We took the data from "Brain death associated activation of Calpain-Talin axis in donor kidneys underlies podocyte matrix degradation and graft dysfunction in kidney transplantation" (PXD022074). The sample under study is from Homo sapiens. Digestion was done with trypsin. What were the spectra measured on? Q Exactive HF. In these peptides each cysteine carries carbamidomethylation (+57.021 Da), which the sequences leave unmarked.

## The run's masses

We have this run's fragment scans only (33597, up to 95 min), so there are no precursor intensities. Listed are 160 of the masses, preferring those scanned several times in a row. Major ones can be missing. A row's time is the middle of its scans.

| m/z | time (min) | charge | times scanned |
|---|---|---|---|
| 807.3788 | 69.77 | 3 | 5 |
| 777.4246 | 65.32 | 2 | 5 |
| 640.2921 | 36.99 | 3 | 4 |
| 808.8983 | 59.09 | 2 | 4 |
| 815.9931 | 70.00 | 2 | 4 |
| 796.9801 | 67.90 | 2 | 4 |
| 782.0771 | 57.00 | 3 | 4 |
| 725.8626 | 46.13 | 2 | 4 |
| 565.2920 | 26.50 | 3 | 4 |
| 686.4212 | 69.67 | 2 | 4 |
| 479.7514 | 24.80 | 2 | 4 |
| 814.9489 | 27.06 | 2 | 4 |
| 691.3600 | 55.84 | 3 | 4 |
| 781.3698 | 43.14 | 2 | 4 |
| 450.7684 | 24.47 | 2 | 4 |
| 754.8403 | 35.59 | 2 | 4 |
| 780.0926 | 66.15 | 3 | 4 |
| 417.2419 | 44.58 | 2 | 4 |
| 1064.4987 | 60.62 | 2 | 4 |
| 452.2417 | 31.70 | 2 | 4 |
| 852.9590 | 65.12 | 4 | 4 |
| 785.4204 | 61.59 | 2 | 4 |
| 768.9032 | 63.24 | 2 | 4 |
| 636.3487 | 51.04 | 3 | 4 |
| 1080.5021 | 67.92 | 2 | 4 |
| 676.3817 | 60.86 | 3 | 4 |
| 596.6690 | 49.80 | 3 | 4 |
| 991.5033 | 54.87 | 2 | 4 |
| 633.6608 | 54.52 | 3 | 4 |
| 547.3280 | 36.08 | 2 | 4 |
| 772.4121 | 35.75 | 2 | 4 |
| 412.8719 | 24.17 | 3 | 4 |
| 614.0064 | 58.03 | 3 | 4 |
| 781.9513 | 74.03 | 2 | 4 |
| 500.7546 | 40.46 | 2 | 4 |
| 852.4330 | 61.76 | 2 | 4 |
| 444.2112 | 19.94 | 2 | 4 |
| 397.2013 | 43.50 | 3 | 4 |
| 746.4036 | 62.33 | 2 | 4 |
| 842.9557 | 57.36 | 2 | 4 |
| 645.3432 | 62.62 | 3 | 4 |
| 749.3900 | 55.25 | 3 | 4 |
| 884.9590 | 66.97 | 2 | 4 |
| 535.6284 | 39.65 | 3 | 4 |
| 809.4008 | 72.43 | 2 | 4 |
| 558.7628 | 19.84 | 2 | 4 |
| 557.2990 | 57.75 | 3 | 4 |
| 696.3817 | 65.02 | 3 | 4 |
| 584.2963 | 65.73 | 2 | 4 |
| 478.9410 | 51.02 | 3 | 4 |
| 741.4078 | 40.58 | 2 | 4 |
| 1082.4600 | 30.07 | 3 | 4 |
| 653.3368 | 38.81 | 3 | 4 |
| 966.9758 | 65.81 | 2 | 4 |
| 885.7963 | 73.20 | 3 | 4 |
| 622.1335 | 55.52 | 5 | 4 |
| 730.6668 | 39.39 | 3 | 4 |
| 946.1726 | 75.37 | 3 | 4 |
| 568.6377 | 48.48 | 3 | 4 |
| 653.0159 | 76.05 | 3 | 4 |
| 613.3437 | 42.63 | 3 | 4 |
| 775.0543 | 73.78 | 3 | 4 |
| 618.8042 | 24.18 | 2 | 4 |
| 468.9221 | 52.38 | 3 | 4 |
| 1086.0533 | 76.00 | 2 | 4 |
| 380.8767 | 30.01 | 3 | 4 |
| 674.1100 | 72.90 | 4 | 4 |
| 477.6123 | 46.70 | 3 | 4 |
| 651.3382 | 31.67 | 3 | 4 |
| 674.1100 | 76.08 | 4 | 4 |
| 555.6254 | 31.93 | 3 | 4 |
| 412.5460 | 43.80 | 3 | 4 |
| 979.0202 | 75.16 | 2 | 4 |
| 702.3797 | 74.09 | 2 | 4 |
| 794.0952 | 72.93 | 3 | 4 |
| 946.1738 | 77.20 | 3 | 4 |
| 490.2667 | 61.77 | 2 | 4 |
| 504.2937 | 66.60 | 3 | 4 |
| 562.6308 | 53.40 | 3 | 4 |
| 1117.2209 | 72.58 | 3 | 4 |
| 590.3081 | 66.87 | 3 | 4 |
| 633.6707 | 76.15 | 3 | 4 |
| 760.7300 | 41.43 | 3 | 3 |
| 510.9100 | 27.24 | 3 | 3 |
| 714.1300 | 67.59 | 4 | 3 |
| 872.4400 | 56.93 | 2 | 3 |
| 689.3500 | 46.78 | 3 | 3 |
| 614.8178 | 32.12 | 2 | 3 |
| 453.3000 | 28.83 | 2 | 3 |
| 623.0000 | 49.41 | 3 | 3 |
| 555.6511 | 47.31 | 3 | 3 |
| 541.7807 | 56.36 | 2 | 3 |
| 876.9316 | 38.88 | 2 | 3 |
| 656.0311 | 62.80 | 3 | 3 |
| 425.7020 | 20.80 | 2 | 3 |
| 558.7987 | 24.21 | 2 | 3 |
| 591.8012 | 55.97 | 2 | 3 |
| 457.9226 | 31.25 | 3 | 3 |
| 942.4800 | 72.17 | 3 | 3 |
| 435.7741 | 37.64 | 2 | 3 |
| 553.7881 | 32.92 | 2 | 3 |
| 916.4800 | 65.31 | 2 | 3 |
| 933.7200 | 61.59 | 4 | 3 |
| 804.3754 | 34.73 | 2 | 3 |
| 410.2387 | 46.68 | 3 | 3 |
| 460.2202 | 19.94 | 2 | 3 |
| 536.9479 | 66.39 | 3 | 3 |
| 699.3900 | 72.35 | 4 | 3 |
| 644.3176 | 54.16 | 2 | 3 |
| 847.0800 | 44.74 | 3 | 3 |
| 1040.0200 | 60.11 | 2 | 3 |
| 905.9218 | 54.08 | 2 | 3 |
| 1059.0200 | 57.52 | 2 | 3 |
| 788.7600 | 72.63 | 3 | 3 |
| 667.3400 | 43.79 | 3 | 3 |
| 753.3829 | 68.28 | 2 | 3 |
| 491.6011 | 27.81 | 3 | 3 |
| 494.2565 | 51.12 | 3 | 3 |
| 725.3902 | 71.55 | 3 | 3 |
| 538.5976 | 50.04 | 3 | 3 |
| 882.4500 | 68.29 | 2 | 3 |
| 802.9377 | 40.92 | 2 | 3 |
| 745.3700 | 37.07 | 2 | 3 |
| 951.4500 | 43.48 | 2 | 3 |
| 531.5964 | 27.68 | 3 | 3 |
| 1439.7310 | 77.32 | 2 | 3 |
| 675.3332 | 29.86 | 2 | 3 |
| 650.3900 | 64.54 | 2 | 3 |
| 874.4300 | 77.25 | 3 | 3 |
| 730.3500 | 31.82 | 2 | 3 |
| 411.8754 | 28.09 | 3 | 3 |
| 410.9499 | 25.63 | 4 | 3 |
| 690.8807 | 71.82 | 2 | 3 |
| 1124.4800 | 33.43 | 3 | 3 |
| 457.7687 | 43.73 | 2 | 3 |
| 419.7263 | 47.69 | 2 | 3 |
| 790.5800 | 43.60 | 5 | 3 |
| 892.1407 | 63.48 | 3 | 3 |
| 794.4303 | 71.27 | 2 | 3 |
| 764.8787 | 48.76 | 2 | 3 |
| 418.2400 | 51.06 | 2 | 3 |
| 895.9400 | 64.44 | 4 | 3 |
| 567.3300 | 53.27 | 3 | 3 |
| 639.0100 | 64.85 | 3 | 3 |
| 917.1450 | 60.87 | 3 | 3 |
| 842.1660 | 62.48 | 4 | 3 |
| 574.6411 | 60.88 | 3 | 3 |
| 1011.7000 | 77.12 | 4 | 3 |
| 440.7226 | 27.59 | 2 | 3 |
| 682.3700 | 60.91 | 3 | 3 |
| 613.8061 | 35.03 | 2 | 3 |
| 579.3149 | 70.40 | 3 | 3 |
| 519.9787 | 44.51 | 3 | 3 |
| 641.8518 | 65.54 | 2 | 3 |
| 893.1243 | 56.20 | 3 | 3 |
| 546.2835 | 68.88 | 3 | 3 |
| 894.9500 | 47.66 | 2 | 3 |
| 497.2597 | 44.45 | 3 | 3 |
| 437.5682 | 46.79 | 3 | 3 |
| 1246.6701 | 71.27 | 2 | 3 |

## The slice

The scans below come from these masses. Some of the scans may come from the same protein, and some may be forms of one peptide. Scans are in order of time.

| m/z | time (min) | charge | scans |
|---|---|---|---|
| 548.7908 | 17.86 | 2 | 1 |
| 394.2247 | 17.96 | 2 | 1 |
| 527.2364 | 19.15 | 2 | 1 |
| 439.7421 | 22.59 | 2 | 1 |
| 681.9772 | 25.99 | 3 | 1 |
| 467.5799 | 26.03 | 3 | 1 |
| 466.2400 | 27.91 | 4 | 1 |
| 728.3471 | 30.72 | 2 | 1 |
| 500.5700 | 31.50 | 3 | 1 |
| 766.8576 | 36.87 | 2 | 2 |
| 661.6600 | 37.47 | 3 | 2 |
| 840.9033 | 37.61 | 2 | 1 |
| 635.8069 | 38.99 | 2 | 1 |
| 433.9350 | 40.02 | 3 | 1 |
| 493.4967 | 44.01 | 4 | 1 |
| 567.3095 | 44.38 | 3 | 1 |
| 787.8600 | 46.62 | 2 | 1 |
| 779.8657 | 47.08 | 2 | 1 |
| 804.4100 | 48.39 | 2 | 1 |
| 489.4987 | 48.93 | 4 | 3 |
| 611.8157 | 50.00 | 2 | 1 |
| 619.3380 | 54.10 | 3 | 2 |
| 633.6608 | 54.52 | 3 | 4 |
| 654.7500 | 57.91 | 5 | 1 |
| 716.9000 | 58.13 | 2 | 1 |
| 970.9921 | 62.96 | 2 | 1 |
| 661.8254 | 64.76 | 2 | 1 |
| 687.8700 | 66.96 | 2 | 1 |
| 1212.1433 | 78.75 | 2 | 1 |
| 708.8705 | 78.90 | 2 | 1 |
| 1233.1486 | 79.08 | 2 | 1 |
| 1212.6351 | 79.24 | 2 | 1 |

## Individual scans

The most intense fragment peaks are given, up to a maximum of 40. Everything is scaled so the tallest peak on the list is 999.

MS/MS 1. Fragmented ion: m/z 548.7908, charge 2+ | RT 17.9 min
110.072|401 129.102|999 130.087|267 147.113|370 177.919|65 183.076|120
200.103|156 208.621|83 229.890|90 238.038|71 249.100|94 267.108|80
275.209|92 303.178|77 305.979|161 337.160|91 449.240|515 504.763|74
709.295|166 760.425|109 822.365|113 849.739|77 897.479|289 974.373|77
Ranked matches:
1) AQHEENIKK (confidence 0.99)
Peak identities:
110.07,imm(H)
129.10,y1-H2O
130.09,y1-NH3
147.11,y1
183.08,b2-NH3
200.10,b2
249.10,int(HE-H2O)
267.11,int(HE)
275.21,y2
337.16,b3
449.24,y7²⁺
504.76,y8-NH3²⁺
709.30,b6
760.43,y6
822.37,b7
897.48,y7

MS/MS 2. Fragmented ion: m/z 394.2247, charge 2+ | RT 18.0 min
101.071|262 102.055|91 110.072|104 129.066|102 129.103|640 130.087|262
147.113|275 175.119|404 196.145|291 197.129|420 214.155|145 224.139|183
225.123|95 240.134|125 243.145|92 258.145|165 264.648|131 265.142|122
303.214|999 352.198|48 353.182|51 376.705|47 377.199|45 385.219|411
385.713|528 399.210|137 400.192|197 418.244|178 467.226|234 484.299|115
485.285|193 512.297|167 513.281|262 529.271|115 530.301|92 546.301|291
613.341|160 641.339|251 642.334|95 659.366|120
Ranked matches:
1) AGLQDRK (confidence 0.90)
Peak identities:
101.07,a2
129.07,b2
129.10,y1-H2O
130.09,y1-NH3
147.11,y1
214.16,a3
224.14,b3-H2O
264.65,y4-H2O²⁺
265.14,y4-NH3²⁺
303.21,y2
352.20,b4-H2O
353.18,b4-NH3
385.22,p-H2O²⁺
385.71,p-NH3²⁺
400.19,int(QDR)
418.24,y3
467.23,b5-H2O
513.28,int(LQDR)
529.27,y4-NH3
546.30,y4
613.34,a6
641.34,b6

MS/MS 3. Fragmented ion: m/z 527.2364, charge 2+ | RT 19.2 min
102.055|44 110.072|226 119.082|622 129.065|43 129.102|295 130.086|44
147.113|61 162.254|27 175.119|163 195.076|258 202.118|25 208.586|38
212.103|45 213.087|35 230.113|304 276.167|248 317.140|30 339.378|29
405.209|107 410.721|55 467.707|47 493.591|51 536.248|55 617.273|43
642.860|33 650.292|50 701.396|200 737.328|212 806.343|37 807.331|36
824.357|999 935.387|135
Ranked matches:
1) TQSSNMETR (confidence 0.99)
Peak identities:
102.06,imm(E)
175.12,y1
202.12,a2
212.10,b2-H2O
213.09,b2-NH3
230.11,b2
276.17,y2
405.21,y3
467.71,y8-H2O²⁺
536.25,y4
650.29,y5
737.33,y6
806.34,y7-H2O
807.33,y7-NH3
824.36,y7
935.39,y8-NH3

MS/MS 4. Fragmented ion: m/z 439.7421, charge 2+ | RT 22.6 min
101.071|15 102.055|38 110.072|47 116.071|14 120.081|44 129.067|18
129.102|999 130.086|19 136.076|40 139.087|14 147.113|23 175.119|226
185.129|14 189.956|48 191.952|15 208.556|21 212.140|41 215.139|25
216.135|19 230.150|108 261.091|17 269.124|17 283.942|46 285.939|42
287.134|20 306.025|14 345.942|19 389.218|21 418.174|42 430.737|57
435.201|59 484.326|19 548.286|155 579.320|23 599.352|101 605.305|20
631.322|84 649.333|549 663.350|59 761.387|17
Ranked matches:
1) TKTLMER (confidence 0.99)
Peak identities:
102.06,imm(E)
175.12,y1
212.14,b2-H2O
215.14,int(TL)
230.15,b2
261.09,int(ME)
287.13,y2-NH3
389.22,y6²⁺
418.17,y3-NH3
430.74,p-H2O²⁺
435.20,y3
548.29,y4
631.32,y5-H2O
649.33,y5

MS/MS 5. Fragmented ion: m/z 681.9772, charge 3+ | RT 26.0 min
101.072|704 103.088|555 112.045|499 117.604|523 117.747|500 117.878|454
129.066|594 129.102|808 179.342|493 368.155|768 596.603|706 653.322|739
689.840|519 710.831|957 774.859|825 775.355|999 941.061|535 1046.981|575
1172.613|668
Ranked matches:
1) (-17.03)-QQQQQDCEEKERELGR (confidence 0.90)
Peak identities:
101.07,imm(Q)
368.16,b3
653.32,y10²⁺
710.83,y11²⁺
774.86,y12²⁺
775.36,y12²⁺+i

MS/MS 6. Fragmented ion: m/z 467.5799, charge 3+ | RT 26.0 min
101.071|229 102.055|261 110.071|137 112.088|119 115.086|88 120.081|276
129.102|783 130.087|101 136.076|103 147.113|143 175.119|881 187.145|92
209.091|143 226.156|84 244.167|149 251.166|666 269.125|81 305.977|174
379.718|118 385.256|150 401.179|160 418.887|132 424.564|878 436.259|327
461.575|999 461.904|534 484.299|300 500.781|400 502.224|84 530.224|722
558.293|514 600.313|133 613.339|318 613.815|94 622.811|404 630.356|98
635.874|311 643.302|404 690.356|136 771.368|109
Ranked matches:
1) ERDELQEGLRR (confidence 0.99)
Peak identities:
101.07,imm(Q)
102.06,a1
112.09,imm(R-NH3)
175.12,y1
251.17,y4²⁺
269.13,b2-NH3
379.72,y6²⁺
401.18,b3
424.56,y10³⁺
436.26,y7²⁺
461.58,p-H2O³⁺
461.90,p-NH3³⁺
484.30,y4-NH3
500.78,y8²⁺
502.22,a4
530.22,b4
558.29,y9²⁺
613.34,y5-NH3
613.82,b10²⁺
630.36,y5
643.30,b5
771.37,b6

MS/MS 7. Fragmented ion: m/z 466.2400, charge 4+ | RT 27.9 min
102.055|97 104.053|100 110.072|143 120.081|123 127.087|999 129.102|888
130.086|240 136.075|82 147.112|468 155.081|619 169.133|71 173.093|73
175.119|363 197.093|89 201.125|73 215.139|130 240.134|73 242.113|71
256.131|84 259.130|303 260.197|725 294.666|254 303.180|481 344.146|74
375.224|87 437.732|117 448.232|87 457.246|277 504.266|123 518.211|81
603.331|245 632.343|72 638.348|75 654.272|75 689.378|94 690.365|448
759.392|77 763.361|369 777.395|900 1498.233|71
Ranked matches: no peptide assigned

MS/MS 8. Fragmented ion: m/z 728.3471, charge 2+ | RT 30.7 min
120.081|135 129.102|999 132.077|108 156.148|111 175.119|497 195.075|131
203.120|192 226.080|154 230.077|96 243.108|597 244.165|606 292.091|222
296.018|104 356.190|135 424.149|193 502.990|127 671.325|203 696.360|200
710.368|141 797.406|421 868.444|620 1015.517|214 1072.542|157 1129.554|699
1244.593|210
Ranked matches:
1) NPDGGFATYETKR (confidence 0.99)
Peak identities:
120.08,imm(F)
175.12,y1
195.08,b2-NH3
230.08,int(DGG)
424.15,b5-NH3
671.33,y12²⁺
696.36,y5
797.41,y6
868.44,y7
1015.52,y8
1072.54,y9
1129.55,y10
1244.59,y11

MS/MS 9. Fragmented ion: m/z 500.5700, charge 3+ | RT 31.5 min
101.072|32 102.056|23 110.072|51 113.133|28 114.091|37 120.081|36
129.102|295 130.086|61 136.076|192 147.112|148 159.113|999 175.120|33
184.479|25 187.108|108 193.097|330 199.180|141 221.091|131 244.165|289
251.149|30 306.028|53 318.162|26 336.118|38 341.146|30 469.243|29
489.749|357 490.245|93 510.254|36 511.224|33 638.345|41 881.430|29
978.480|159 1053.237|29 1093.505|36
Ranked matches:
1) SVGYDPNEKTFDK (confidence 0.99)
Peak identities:
102.06,imm(E)
120.08,imm(F)
129.10,y1-H2O
130.09,y1-NH3
136.08,imm(Y)
147.11,y1
159.11,a2
187.11,b2
193.10,int(GY-CO)
221.09,int(GY)
336.12,int(GYD)
341.15,int(PNE)
489.75,y8²⁺
510.25,y4
638.35,y5
881.43,y7
978.48,y8
1093.51,y9

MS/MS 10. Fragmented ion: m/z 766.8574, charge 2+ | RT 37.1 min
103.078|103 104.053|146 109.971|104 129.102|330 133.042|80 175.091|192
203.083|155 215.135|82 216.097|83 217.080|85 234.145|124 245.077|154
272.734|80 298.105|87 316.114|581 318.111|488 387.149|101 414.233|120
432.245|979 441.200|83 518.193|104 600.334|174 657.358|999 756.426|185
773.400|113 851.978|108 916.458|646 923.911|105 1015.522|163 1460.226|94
Ranked matches:
1) MADEAVCVGPAPTSK (confidence 0.99)
Peak identities:
104.05,imm(M)
129.10,y1-H2O
133.04,imm(C(cam))
175.09,a2
203.08,b2
217.08,int(DE-CO)
234.15,y2
245.08,int(DE)
298.11,int(ADE-H2O)
316.11,int(ADE)
318.11,b3
387.15,int(ADEA)
414.23,y4-H2O
432.25,y4
518.19,b5
600.33,y6
657.36,y7
756.43,y8
916.46,y9
1015.52,y10

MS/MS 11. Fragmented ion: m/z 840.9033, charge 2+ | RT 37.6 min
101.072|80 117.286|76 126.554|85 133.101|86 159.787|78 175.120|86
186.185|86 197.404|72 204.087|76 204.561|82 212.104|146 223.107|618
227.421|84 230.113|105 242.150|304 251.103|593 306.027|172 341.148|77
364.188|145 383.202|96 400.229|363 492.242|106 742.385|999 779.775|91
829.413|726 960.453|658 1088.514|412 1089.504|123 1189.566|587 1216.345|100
Ranked matches:
1) SYLQTQMSPGSTPQR (confidence 0.99)
Peak identities:
101.07,imm(Q)
175.12,y1
212.10,int(QT-H2O)
223.11,a2
230.11,int(QT)
242.15,int(LQ)
251.10,b2
364.19,b3
383.20,y3-NH3
400.23,y3
492.24,b4
742.39,y7
829.41,y8
960.45,y9
1088.51,y10
1189.57,y11

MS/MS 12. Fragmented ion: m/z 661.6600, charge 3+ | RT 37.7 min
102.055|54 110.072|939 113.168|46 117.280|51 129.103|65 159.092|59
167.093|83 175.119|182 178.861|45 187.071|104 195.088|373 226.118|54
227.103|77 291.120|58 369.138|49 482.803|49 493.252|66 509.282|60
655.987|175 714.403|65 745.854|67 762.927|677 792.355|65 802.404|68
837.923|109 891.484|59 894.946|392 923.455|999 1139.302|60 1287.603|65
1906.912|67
Ranked matches:
1) HGNALWLNERECSIQR (confidence 0.90)
Peak identities:
102.06,imm(E)
110.07,imm(H)
159.09,imm(W)
167.09,a2
175.12,y1
195.09,b2
291.12,b3-H2O
493.25,b5
655.99,p-NH3³⁺
802.40,y12²⁺
837.92,y13²⁺
894.95,y14²⁺
923.46,y15²⁺
1287.60,y10-NH3

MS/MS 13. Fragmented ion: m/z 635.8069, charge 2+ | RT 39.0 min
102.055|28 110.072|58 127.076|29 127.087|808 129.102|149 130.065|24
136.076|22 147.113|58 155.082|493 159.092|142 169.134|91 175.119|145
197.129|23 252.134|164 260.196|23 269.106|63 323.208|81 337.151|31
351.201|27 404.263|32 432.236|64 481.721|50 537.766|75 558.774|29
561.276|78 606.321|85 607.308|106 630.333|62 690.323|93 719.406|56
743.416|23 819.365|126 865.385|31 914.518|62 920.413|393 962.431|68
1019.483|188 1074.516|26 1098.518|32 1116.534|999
Ranked matches:
1) GPPVTEEEWAR (confidence 0.99)
Peak identities:
102.06,imm(E)
127.09,a2
155.08,b2
159.09,imm(W)
169.13,int(PV-CO)
175.12,y1
197.13,int(PV)
252.13,b3
323.21,a4
337.15,y5-NH3²⁺
351.20,b4
432.24,y3
558.77,y9²⁺
561.28,y4
690.32,y5
819.37,y6
920.41,y7
1019.48,y8
1098.52,y9-H2O
1116.53,y9

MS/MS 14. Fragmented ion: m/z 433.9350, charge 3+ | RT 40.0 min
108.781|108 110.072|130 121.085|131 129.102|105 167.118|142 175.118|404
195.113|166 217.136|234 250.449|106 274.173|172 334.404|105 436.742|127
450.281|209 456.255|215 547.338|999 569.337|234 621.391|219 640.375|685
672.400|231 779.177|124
Ranked matches:
1) RAEVLALPFKR (confidence 0.99)
Peak identities:
175.12,y1
274.17,y4²⁺
450.28,y3
456.26,b4
547.34,y4
569.34,b5
640.38,b6

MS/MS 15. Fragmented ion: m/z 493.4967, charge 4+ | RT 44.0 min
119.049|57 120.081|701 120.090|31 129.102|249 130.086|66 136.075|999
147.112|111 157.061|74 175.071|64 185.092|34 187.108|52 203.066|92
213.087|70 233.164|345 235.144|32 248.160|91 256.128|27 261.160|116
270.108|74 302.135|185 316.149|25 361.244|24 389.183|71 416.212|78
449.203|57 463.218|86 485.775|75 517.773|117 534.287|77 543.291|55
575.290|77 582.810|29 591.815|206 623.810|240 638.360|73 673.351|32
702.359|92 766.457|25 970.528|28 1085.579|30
Ranked matches:
1) FLSDVYPDGFKGHM(+15.99)LTK (confidence 0.99)
Peak identities:
120.08,imm(F)
129.10,y1-H2O
130.09,y1-NH3
136.08,imm(Y)
147.11,y1
175.07,int(SD-CO)
185.09,int(PD-CO)
203.07,int(SD)
213.09,int(PD)
233.16,a2
248.16,y2
261.16,b2
270.11,int(PDG)
302.14,int(SDV)
316.15,int(LSD)
361.24,y3
416.21,y11³⁺
463.22,b4
485.78,y9-CH4SO²⁺
517.77,y9²⁺
543.29,y10-CH4SO²⁺
575.29,y10²⁺
591.82,y11-CH4SO²⁺
623.81,y11²⁺
638.36,y6-CH4SO
702.36,y6
766.46,y7-CH4SO
1085.58,y10-CH4SO

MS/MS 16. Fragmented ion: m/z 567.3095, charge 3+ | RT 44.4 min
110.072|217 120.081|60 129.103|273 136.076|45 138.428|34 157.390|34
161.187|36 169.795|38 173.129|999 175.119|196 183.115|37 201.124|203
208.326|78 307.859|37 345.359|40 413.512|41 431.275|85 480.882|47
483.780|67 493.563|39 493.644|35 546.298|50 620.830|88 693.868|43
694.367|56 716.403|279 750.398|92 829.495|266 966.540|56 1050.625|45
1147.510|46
Ranked matches:
1) SLLEQYHLGLDQKR (confidence 0.99)
Peak identities:
110.07,imm(H)
136.08,imm(Y)
173.13,a2
175.12,y1
183.12,b2-H2O
201.12,b2
431.28,y3
483.78,y8²⁺
546.30,y4
620.83,y10-NH3²⁺
693.87,y11²⁺
694.37,y11²⁺+i
716.40,y6
750.40,y12²⁺
829.50,y7
966.54,y8

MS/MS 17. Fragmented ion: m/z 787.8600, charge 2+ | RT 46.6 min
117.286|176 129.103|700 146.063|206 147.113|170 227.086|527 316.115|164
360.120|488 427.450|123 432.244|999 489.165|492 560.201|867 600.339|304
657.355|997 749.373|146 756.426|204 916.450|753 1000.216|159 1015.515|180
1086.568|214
Compared with scan 10, the neutral mass is about 42.01 Da heavier. Recurring here: scan 10's y4, y6, y7, y8, y9 and y10. Shifted by that mass: that scan's b3 to 360.12, b5 to 560.20.
Ranked matches:
1) (+26.02)-M(+15.99)ADEAVCVGPAPTSK (confidence 0.90)
Peak identities:
129.10,y1-H2O
146.06,a1
147.11,y1
227.09,b2-H2O
316.12,int(ADE)
360.12,b3
432.24,y4
489.17,b4
560.20,b5
600.34,y6
657.36,y7
756.43,y8
916.45,y9
1015.52,y10
1086.57,y11

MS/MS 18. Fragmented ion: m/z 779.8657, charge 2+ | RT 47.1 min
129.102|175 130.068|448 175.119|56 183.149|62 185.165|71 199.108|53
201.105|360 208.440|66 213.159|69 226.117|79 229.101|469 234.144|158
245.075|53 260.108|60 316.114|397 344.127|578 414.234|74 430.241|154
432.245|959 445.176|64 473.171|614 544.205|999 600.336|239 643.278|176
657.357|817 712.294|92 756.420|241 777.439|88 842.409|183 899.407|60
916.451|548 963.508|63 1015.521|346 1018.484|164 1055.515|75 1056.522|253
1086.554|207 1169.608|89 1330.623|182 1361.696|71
Relative to scan 17, this peptide measures about 15.99 Da lighter. Shared peaks include that scan's y4, y6, y7, y8, y9, y10 and y11. Shifted by that mass: scan 17's b3 to 344.13, b4 to 473.17, b5 to 544.21.
Ranked matches:
1) (+26.02)-MADEAVCVGPAPTSK (confidence 0.90)
Peak identities:
129.10,y1-H2O
130.07,a1
199.11,int(PT)
201.11,a2
226.12,int(GPA)
229.10,b2
234.14,y2
245.08,int(DE)
260.11,int(VC)
316.11,int(ADE)
344.13,b3
414.23,y4-H2O
432.25,y4
445.18,a4
473.17,b4
544.21,b5
600.34,y6
643.28,b6
657.36,y7
756.42,y8
916.45,y9
1015.52,y10
1086.55,y11
1330.62,y13

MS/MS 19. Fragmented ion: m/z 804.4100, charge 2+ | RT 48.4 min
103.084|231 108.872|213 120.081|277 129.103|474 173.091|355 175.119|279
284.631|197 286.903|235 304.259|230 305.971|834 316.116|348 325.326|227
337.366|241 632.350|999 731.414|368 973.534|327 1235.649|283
Ranked matches:
1) ATAEDFNKVMQVVR (confidence 0.90)
Peak identities:
120.08,imm(F)
173.09,b2
175.12,y1
632.35,y5
731.41,y6
1235.65,y10

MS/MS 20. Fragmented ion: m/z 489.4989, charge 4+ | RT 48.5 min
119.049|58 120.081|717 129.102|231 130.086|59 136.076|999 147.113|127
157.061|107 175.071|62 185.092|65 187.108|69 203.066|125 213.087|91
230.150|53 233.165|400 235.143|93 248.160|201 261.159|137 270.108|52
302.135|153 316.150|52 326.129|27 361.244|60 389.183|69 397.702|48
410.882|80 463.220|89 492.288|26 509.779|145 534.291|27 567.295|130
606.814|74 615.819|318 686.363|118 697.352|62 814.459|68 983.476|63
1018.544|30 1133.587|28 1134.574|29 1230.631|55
Against scan 15, this peptide measures about 15.99 Da lighter. The peaks in common include that scan's b2, b4, y1, y2 and y3. Shifted by that mass, divided by the ion's charge: that scan's y6 to 686.36, y9²⁺ to 509.78, y10²⁺ to 567.30, y11²⁺ to 615.82, y11³⁺ to 410.88.
Ranked matches:
1) FLSDVYPDGFKGHMLTK (confidence 0.99)
Peak identities:
120.08,imm(F)
129.10,y1-H2O
130.09,y1-NH3
136.08,imm(Y)
147.11,y1
175.07,int(SD-CO)
185.09,int(PD-CO)
203.07,int(SD)
213.09,int(PD)
230.15,y2-H2O
233.17,a2
248.16,y2
261.16,b2
270.11,int(PDG)
302.14,int(SDV)
316.15,int(LSD)
326.13,int(GHM)
361.24,y3
410.88,y11³⁺
463.22,b4
492.29,y4
509.78,y9²⁺
567.30,y10²⁺
606.81,y11-H2O²⁺
615.82,y11²⁺
686.36,y6
697.35,y12²⁺
814.46,y7
1018.54,y9
1133.59,y10
1230.63,y11

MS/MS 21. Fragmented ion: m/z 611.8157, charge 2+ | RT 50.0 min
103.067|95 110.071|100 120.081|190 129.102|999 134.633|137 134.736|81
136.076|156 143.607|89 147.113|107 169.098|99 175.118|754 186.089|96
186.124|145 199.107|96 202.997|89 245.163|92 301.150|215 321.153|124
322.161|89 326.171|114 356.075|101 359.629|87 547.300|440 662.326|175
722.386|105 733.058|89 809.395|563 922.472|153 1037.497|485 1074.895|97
Ranked matches:
1) GKDLFDLVCR (confidence 0.99)
Peak identities:
120.08,imm(F)
169.10,b2-NH3
175.12,y1
186.12,b2
301.15,b3
547.30,y4
662.33,y5
809.40,y6
922.47,y7
1037.50,y8

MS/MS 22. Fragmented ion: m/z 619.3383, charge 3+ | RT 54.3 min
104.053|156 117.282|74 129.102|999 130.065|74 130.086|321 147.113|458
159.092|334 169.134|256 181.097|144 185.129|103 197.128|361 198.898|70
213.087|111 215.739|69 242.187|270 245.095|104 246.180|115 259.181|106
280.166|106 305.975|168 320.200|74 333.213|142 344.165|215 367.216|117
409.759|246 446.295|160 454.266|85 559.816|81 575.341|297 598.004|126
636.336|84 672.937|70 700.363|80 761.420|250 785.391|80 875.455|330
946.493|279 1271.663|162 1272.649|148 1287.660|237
Ranked matches:
1) M(+15.99)PVIKPDIANWELSVK (confidence 0.99)
Peak identities:
104.05,imm(M)
129.10,y1-H2O
130.09,y1-NH3
147.11,y1
159.09,imm(W)
169.13,int(PV-CO)
181.10,b2-CH4SO
185.13,int(IA)
197.13,int(PV)
213.09,int(PD)
242.19,int(IK)
245.10,b2
246.18,y2
280.17,b3-CH4SO
333.21,y3
344.17,b3
446.30,y4
454.27,int(IKPD)
575.34,y5
598.00,p-CH4SO³⁺
636.34,y11²⁺
761.42,y6
875.46,y7
946.49,y8
1271.66,y11

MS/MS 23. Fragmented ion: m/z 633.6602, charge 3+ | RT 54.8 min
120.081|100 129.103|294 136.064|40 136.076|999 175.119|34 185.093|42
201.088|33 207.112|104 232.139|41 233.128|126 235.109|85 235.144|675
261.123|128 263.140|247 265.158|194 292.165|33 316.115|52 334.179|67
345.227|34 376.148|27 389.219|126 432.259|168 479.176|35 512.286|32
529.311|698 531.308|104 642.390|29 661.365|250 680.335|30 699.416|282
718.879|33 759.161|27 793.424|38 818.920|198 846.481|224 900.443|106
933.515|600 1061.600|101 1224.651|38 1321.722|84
Ranked matches:
1) VYAEDPYKSFGLPSIGR (confidence 0.99)
Peak identities:
120.08,imm(F)
136.08,imm(Y)
175.12,y1
185.09,int(PS)
201.09,int(AE)
207.11,int(YA-CO)
232.14,y2
233.13,int(PY-CO)
235.11,int(YA)
235.14,a2
261.12,int(PY)
263.14,b2
265.16,y5²⁺
292.17,int(YK)
316.12,int(AED)
334.18,b3
345.23,y3
376.15,int(DPY)
389.22,int(PYK)
432.26,y4
479.18,int(YAED)
512.29,y5-NH3
529.31,y5
531.31,y10²⁺
642.39,y6
661.37,y12²⁺
680.34,int(PYKSFG)
699.42,y7
718.88,y13²⁺
818.92,y15²⁺
846.48,y8
900.44,y16²⁺
933.52,y9
1061.60,y10
1321.72,y12

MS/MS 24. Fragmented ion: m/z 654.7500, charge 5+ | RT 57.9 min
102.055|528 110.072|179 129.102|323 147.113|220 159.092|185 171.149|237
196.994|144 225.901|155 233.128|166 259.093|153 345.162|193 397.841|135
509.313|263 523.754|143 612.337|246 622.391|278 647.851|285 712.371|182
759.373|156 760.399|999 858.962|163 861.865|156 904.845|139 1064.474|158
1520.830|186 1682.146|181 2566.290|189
Ranked matches:
1) VVEKDNDVLLHWAPVEEAGDSTQILFSKK as its M+2 isotope (confidence 0.90)
Peak identities:
102.06,imm(E)
110.07,imm(H)
129.10,y1-H2O
147.11,y1
159.09,imm(W)
171.15,a2
259.09,int(EE)
509.31,y4
612.34,y11²⁺
622.39,y5
647.85,y12²⁺
712.37,y13²⁺
760.40,b13²⁺
2566.29,y23-NH3

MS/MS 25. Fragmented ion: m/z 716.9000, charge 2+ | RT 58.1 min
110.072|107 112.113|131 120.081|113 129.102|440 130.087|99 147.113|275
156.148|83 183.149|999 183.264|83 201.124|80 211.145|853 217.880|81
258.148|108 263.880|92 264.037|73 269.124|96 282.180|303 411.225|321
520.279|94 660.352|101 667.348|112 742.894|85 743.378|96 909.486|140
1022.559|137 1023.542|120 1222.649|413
Ranked matches:
1) (+26.02)-LAAELNKFMLEK (confidence 0.50)
Peak identities:
112.11,a1
120.08,imm(F)
129.10,y1-H2O
130.09,y1-NH3
147.11,y1
183.15,a2
211.15,b2
258.15,y2-H2O
282.18,b3
411.23,b4
520.28,y4
667.35,y5
909.49,y7
1022.56,y8
1222.65,y10

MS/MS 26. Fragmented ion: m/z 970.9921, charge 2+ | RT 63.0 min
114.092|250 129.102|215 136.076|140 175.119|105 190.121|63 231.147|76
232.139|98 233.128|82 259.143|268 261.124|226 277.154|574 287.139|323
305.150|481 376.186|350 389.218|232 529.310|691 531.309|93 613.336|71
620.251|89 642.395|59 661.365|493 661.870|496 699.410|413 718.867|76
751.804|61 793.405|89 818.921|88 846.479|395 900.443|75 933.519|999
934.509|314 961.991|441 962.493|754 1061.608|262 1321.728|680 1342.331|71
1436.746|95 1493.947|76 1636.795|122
Relative to scan 23, the neutral mass is about 42.01 Da heavier. Recurring here: that scan's y9, y10, y10²⁺, y12, y12²⁺, y13²⁺, y15²⁺ and y16²⁺. Shifted by that mass: that scan's b2 to 305.15, b3 to 376.19.
Ranked matches:
1) (+42.01)-VYAEDPYKSFGLPSIGR (confidence 0.90)
Peak identities:
114.09,a1
136.08,imm(Y)
175.12,y1
232.14,y2
233.13,int(PY-CO)
261.12,int(PY)
277.15,a2
287.14,b2-H2O
305.15,b2
376.19,b3
389.22,int(PYK)
529.31,y5
531.31,y10²⁺
620.25,b5
642.40,y6
661.37,y12²⁺
661.87,y12²⁺+i
699.41,y7
718.87,y13²⁺
818.92,y15²⁺
846.48,y8
900.44,y16²⁺
933.52,y9
961.99,p-H2O²⁺
962.49,p-NH3²⁺
1061.61,y10
1321.73,y12
1436.75,y13

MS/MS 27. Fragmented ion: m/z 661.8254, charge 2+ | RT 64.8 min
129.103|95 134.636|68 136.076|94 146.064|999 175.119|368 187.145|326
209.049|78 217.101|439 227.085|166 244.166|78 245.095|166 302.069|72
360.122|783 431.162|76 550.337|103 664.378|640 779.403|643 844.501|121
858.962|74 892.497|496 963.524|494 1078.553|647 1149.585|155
Ranked matches:
1) (+42.01)-MADALDNYVIR (confidence 0.80)
Peak identities:
136.08,imm(Y)
146.06,a1
175.12,y1
217.10,a2
227.09,b2-H2O
245.10,b2
360.12,b3
431.16,b4
550.34,y4
664.38,y5
779.40,y6
892.50,y7
963.52,y8
1078.55,y9
1149.59,y10

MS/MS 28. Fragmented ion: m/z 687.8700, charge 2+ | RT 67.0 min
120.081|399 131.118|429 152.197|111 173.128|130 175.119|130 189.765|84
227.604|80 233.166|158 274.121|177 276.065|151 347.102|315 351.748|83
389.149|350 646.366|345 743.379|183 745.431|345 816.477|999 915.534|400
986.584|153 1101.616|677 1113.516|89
Ranked matches:
1) LCDAVAVLLNMR (confidence 0.90)
Peak identities:
175.12,y1
274.12,b2
276.07,int(CD)
347.10,int(CDA)
389.15,b3
646.37,y5
745.43,y6
816.48,y7
915.53,y8
986.58,y9
1101.62,y10

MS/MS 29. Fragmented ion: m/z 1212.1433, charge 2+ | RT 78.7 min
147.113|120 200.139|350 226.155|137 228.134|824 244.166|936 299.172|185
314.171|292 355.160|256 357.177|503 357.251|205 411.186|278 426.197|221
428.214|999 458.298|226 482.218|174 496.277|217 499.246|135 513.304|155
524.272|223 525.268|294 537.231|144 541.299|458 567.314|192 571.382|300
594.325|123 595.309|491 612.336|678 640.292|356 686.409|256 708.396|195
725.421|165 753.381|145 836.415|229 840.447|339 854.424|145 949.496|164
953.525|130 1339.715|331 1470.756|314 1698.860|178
Ranked matches:
1) NLEALALDLMEPEQAVDLTLPK (confidence 0.99)
Peak identities:
147.11,y1
200.14,a2
226.16,y2-H2O
228.13,b2
244.17,y2
299.17,int(QAV)
314.17,int(LEA)
355.16,int(PEQ)
357.18,b3
357.25,y3
411.19,b4-NH3
426.20,int(PEQA)
428.21,b4
458.30,y4
513.30,a5
524.27,b5-NH3
525.27,int(PEQAV)
541.30,b5
571.38,y5
594.33,b6-H2O
595.31,b6-NH3
612.34,b6
640.29,int(PEQAVD)
686.41,y6
708.40,b7-NH3
725.42,b7
840.45,b8
953.53,b9
1339.72,y12
1470.76,y13
1698.86,y15

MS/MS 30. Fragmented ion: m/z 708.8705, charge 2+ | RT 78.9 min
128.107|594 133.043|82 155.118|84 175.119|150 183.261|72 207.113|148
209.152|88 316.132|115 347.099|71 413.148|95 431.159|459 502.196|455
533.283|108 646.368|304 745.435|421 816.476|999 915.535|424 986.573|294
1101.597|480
Against scan 28, the neutral mass is about 42.00 Da heavier. Recurring here: that scan's y1, y5, y6, y7, y8, y9 and y10. Shifted by that mass: scan 28's b3 to 431.16.
Ranked matches:
1) (+42.01)-LCDAVAVLLNMR (confidence 0.90)
Peak identities:
128.11,a1
133.04,imm(C(cam))
175.12,y1
316.13,b2
347.10,int(CDA)
413.15,b3-H2O
431.16,b3
502.20,b4
533.28,y4
646.37,y5
745.44,y6
816.48,y7
915.54,y8
986.57,y9
1101.60,y10

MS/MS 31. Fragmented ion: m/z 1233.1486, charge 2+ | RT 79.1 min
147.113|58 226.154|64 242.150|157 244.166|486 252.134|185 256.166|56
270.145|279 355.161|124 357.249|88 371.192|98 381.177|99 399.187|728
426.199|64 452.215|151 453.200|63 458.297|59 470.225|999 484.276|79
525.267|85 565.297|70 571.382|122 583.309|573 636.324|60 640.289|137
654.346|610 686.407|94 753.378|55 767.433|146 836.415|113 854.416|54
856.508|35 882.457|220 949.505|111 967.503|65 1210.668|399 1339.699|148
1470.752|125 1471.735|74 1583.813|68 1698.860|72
Against scan 29, this peptide measures about 42.01 Da heavier. Shared peaks include that scan's y2, y3, y4, y5, y6, y12, y13 and y15. Shifted by that mass: that scan's b2 to 270.15, b3 to 399.19, b4 to 470.23, b5 to 583.31, b6 to 654.35.
Ranked matches:
1) (+42.01)-NLEALALDLMEPEQAVDLTLPK (confidence 0.90)
Peak identities:
147.11,y1
226.15,y2-H2O
242.15,a2
244.17,y2
252.13,b2-H2O
256.17,int(ALA)
270.15,b2
355.16,int(PEQ)
357.25,y3
371.19,a3
381.18,b3-H2O
399.19,b3
426.20,int(PEQA)
452.22,b4-H2O
453.20,b4-NH3
458.30,y4
470.23,b4
525.27,int(PEQAV)
565.30,b5-H2O
571.38,y5
583.31,b5
640.29,int(PEQAVD)
654.35,b6
686.41,y6
767.43,b7
856.51,y8
882.46,b8
1210.67,y11
1339.70,y12
1470.75,y13
1698.86,y15

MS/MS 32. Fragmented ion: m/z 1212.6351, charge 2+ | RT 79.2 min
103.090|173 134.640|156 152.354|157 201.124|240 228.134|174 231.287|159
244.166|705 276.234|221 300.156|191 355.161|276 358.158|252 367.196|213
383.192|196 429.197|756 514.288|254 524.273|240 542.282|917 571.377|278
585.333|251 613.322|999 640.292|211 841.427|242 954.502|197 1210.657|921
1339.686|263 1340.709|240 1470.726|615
Relative to scan 29, the neutral mass is about 0.98 Da heavier. Recurring here: scan 29's y2, y5, y12 and y13. Shifted by that mass: that scan's b3 to 358.16, b4 to 429.20, b5 to 542.28, b6 to 613.32, b8 to 841.43.
Ranked matches:
1) N(+0.98)LEALALDLMEPEQAVDLTLPK (confidence 0.80)
Peak identities:
201.12,a2
244.17,y2
300.16,int(ALD)
355.16,int(PEQ)
358.16,b3
429.20,b4
524.27,b5-H2O
542.28,b5
571.38,y5
613.32,b6
640.29,int(PEQAVD)
841.43,b8
954.50,b9
1210.66,y11
1339.69,y12
1470.73,y13

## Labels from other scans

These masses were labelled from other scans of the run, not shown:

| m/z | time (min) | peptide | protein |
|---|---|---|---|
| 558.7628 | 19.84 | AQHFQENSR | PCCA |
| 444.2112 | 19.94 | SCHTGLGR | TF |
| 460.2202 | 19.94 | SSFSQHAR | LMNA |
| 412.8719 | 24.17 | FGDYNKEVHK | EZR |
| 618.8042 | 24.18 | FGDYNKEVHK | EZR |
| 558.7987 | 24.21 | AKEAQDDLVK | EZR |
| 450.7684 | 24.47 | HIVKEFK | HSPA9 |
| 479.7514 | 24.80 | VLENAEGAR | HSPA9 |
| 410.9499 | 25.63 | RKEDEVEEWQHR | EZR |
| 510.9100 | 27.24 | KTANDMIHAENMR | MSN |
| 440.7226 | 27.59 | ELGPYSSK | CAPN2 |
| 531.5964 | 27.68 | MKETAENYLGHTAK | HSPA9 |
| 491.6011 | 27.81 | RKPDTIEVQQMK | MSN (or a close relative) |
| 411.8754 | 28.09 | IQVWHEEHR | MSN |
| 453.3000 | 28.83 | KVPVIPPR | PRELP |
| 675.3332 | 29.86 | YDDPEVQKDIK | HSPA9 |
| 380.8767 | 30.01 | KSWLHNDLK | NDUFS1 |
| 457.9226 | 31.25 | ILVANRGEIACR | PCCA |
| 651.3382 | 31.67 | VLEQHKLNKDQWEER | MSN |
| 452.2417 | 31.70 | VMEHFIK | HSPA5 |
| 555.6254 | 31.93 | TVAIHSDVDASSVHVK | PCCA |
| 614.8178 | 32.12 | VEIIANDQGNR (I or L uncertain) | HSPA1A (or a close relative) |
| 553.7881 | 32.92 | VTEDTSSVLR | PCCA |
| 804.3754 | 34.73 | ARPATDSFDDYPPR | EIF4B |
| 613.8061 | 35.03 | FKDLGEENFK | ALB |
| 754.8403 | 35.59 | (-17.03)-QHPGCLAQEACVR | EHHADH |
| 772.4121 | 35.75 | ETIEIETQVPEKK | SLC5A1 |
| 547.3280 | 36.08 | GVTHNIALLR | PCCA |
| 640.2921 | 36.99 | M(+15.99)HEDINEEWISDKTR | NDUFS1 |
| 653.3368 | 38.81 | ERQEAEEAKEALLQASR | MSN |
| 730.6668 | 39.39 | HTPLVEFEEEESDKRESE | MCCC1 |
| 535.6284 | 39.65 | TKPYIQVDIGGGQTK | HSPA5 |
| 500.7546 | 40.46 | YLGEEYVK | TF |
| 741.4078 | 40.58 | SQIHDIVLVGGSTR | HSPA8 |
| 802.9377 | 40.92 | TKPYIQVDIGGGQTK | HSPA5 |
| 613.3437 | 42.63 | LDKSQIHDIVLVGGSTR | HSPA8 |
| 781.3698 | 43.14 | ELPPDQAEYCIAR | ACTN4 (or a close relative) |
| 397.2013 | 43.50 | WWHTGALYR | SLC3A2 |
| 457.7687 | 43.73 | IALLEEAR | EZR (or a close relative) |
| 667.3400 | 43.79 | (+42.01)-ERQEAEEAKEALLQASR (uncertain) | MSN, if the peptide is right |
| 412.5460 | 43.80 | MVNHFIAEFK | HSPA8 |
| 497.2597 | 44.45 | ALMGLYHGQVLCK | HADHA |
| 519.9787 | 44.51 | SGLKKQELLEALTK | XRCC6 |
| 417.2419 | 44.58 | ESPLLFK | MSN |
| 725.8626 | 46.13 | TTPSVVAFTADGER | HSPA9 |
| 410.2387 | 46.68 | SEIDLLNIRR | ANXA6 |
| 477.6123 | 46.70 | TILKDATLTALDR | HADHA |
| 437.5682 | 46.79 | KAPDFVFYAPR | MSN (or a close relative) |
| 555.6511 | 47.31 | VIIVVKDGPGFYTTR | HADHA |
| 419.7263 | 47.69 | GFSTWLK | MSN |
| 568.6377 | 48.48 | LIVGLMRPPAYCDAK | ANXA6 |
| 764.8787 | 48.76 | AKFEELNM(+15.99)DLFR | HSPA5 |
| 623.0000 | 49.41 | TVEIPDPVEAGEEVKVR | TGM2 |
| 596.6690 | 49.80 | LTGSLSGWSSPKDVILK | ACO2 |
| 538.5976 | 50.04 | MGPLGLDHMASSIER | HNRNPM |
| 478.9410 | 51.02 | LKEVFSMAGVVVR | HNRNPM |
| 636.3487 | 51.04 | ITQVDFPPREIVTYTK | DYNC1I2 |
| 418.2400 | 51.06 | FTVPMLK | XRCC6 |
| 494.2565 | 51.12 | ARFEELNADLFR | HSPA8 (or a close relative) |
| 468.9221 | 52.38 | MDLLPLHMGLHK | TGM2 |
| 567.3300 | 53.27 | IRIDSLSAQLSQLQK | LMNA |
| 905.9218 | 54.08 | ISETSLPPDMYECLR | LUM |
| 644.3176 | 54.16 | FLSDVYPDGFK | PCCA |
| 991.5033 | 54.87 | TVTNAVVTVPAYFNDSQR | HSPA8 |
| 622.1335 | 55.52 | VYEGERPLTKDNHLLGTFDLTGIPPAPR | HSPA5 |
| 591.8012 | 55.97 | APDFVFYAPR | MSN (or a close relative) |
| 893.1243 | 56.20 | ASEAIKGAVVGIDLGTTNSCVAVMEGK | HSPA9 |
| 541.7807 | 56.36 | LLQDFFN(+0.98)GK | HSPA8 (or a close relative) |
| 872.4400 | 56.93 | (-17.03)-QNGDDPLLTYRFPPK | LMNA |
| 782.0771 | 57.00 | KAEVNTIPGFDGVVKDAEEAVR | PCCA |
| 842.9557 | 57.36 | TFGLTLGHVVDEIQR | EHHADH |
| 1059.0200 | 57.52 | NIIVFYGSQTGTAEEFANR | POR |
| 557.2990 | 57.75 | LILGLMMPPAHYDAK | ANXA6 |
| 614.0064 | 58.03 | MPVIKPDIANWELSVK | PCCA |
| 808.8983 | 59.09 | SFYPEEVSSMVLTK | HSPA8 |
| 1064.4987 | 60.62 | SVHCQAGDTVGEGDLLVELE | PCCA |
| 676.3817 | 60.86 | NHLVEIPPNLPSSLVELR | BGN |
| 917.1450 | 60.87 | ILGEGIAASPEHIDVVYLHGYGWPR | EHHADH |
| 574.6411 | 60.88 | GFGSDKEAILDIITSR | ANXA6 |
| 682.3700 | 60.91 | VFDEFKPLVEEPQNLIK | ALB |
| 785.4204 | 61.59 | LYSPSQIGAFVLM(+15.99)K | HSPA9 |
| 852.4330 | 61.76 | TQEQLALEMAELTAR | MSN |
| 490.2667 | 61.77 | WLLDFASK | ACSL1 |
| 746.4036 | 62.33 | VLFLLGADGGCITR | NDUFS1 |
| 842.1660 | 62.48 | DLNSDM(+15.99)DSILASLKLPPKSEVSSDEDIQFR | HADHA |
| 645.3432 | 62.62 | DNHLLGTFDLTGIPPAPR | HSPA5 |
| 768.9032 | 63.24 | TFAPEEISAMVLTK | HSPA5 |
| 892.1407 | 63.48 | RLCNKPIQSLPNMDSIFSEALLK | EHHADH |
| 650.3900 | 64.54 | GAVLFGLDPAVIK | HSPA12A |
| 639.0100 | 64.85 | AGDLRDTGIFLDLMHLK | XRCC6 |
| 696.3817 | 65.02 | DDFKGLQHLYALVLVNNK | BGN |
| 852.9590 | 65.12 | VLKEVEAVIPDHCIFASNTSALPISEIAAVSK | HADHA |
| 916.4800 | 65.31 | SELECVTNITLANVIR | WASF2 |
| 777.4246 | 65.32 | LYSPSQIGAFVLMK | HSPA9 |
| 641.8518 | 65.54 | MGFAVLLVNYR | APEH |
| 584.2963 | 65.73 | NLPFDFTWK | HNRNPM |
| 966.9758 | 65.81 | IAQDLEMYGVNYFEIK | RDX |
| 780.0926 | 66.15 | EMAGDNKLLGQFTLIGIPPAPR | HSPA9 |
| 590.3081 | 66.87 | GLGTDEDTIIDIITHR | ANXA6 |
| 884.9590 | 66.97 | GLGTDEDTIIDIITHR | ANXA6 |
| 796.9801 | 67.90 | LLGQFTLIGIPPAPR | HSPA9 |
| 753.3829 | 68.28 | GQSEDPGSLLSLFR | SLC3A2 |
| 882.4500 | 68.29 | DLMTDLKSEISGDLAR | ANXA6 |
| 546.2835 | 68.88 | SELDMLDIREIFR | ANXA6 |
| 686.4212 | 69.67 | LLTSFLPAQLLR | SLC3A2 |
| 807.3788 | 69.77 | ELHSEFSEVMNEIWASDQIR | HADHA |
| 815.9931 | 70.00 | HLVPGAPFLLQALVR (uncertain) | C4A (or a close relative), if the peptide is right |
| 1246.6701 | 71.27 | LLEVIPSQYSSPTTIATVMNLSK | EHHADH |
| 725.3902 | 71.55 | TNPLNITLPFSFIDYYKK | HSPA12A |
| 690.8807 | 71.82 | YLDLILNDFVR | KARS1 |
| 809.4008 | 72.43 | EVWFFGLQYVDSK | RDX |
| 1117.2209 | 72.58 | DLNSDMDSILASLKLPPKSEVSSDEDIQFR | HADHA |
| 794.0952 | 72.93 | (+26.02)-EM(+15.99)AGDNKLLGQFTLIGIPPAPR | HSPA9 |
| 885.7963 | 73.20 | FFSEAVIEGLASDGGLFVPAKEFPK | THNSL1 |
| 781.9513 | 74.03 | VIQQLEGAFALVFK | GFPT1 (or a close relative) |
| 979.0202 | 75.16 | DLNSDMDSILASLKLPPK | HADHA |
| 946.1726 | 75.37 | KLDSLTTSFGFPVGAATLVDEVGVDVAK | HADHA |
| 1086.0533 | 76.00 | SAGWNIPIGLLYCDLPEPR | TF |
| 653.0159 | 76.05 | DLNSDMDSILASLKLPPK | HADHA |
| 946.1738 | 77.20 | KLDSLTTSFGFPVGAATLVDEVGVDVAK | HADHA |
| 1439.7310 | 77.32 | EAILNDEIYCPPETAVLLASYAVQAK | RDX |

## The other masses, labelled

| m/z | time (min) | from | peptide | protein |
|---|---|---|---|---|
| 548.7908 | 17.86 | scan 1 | AQHEENIKK | GOLM2 |
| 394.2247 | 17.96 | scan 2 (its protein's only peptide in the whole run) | AGLQDRK | PPP1R9B (rests on one peptide) |
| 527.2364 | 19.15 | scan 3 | TQSSNMETR | ELMO2 |
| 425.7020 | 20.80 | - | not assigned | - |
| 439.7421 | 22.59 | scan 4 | TKTLMER | FAM114A1 |
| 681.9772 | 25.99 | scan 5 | (-17.03)-QQQQQDCEEKERELGR | RABEP2 |
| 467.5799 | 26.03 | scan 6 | ERDELQEGLRR | RABEP2 |
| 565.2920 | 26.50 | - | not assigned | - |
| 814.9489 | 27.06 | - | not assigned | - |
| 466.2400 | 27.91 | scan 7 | not assigned | - |
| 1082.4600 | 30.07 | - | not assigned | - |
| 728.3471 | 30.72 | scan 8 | NPDGGFATYETKR | LSS |
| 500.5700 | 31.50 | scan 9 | SVGYDPNEKTFDK | PCCA |
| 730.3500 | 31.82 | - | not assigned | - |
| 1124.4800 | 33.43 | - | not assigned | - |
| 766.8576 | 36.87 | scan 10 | MADEAVCVGPAPTSK | PCCA |
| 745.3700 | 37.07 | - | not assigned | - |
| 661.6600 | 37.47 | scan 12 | HGNALWLNERECSIQR | PCCA |
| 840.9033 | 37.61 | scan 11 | SYLQTQMSPGSTPQR | ACOX2 |
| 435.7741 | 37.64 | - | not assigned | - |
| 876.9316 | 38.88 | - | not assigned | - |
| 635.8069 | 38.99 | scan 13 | GPPVTEEEWAR | TBC1D17 |
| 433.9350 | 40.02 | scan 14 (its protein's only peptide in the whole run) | RAEVLALPFKR | INTS9 (rests on one peptide) |
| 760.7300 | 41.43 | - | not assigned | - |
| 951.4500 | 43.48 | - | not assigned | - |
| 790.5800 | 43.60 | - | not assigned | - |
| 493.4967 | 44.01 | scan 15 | FLSDVYPDGFKGHM(+15.99)LTK | PCCA |
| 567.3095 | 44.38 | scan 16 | SLLEQYHLGLDQKR | GUSB |
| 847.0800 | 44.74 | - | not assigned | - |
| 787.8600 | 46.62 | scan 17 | (+26.02)-M(+15.99)ADEAVCVGPAPTSK | PCCA |
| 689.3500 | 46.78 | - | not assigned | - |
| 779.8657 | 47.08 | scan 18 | (+26.02)-MADEAVCVGPAPTSK | PCCA |
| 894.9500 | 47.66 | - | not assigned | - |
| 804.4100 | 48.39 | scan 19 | ATAEDFNKVMQVVR | ELMO2 |
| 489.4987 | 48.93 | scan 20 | FLSDVYPDGFKGHMLTK | PCCA |
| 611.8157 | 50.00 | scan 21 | GKDLFDLVCR | NF2 |
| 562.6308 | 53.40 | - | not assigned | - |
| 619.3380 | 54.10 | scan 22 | M(+15.99)PVIKPDIANWELSVK | PCCA |
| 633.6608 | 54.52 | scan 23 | VYAEDPYKSFGLPSIGR | PCCA |
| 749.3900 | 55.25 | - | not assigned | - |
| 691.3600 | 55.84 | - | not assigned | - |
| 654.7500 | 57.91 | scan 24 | VVEKDNDVLLHWAPVEEAGDSTQILFSKK as its M+2 isotope | TBC1D17 |
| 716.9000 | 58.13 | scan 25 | (+26.02)-LAAELNKFMLEK (uncertain) | PCCA, if the peptide is right |
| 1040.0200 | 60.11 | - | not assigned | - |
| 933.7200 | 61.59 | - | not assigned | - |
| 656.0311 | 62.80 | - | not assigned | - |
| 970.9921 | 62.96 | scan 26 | (+42.01)-VYAEDPYKSFGLPSIGR | PCCA |
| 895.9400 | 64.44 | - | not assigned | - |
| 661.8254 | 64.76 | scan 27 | (+42.01)-MADALDNYVIR (uncertain) | PCCA, if the peptide is right |
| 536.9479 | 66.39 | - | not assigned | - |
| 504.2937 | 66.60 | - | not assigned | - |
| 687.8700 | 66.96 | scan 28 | LCDAVAVLLNMR | LSS |
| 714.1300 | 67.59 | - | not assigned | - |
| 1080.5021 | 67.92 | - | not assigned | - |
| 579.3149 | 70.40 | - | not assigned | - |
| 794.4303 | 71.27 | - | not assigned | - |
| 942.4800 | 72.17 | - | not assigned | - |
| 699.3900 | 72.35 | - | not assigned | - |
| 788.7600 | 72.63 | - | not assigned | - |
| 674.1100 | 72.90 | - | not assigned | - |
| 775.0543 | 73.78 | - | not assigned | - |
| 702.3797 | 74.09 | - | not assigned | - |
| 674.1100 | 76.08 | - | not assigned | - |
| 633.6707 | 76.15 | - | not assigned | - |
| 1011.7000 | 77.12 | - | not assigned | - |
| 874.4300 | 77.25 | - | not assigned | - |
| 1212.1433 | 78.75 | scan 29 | NLEALALDLMEPEQAVDLTLPK | XRCC6 |
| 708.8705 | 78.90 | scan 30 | (+42.01)-LCDAVAVLLNMR | LSS |
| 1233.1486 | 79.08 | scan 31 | (+42.01)-NLEALALDLMEPEQAVDLTLPK | XRCC6 |
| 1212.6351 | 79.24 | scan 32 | N(+0.98)LEALALDLMEPEQAVDLTLPK (uncertain) | XRCC6, if the peptide is right |

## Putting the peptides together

- Scans 3 and 19: 2 peptides of Engulfment and cell motility protein 2 (ELMO2, Q96JJ3). These scans cover residues 92-100 and 465-478 of its 720 residues.
- Scans 5 and 6: 2 peptides of Rab GTPase-binding effector protein 2 (RABEP2, Q9H5N1). These scans cover residues 109-124 and 312-322 of its 569 residues.
- Scans 8, 28 and 30: 2 peptides of Lanosterol synthase (LSS, P48449). These scans cover residues 483-507 of its 732 residues.
- Scans 9, 10, 12, 15, 17, 18, 20, 22, 23 and 26: 6 peptides of Propionyl-CoA carboxylase alpha chain, mitochondrial (PCCA, P05165). These scans cover residues 53-65, 105-119, 279-294, 400-416, 503-519 and 549-564 of its 728 residues. Scans 25 and 27 may belong here too.
- Scans 13 and 24: 2 peptides of TBC1 domain family member 17 (TBC1D17, Q9HA65). These scans cover residues 37-65 and 278-288 of its 648 residues.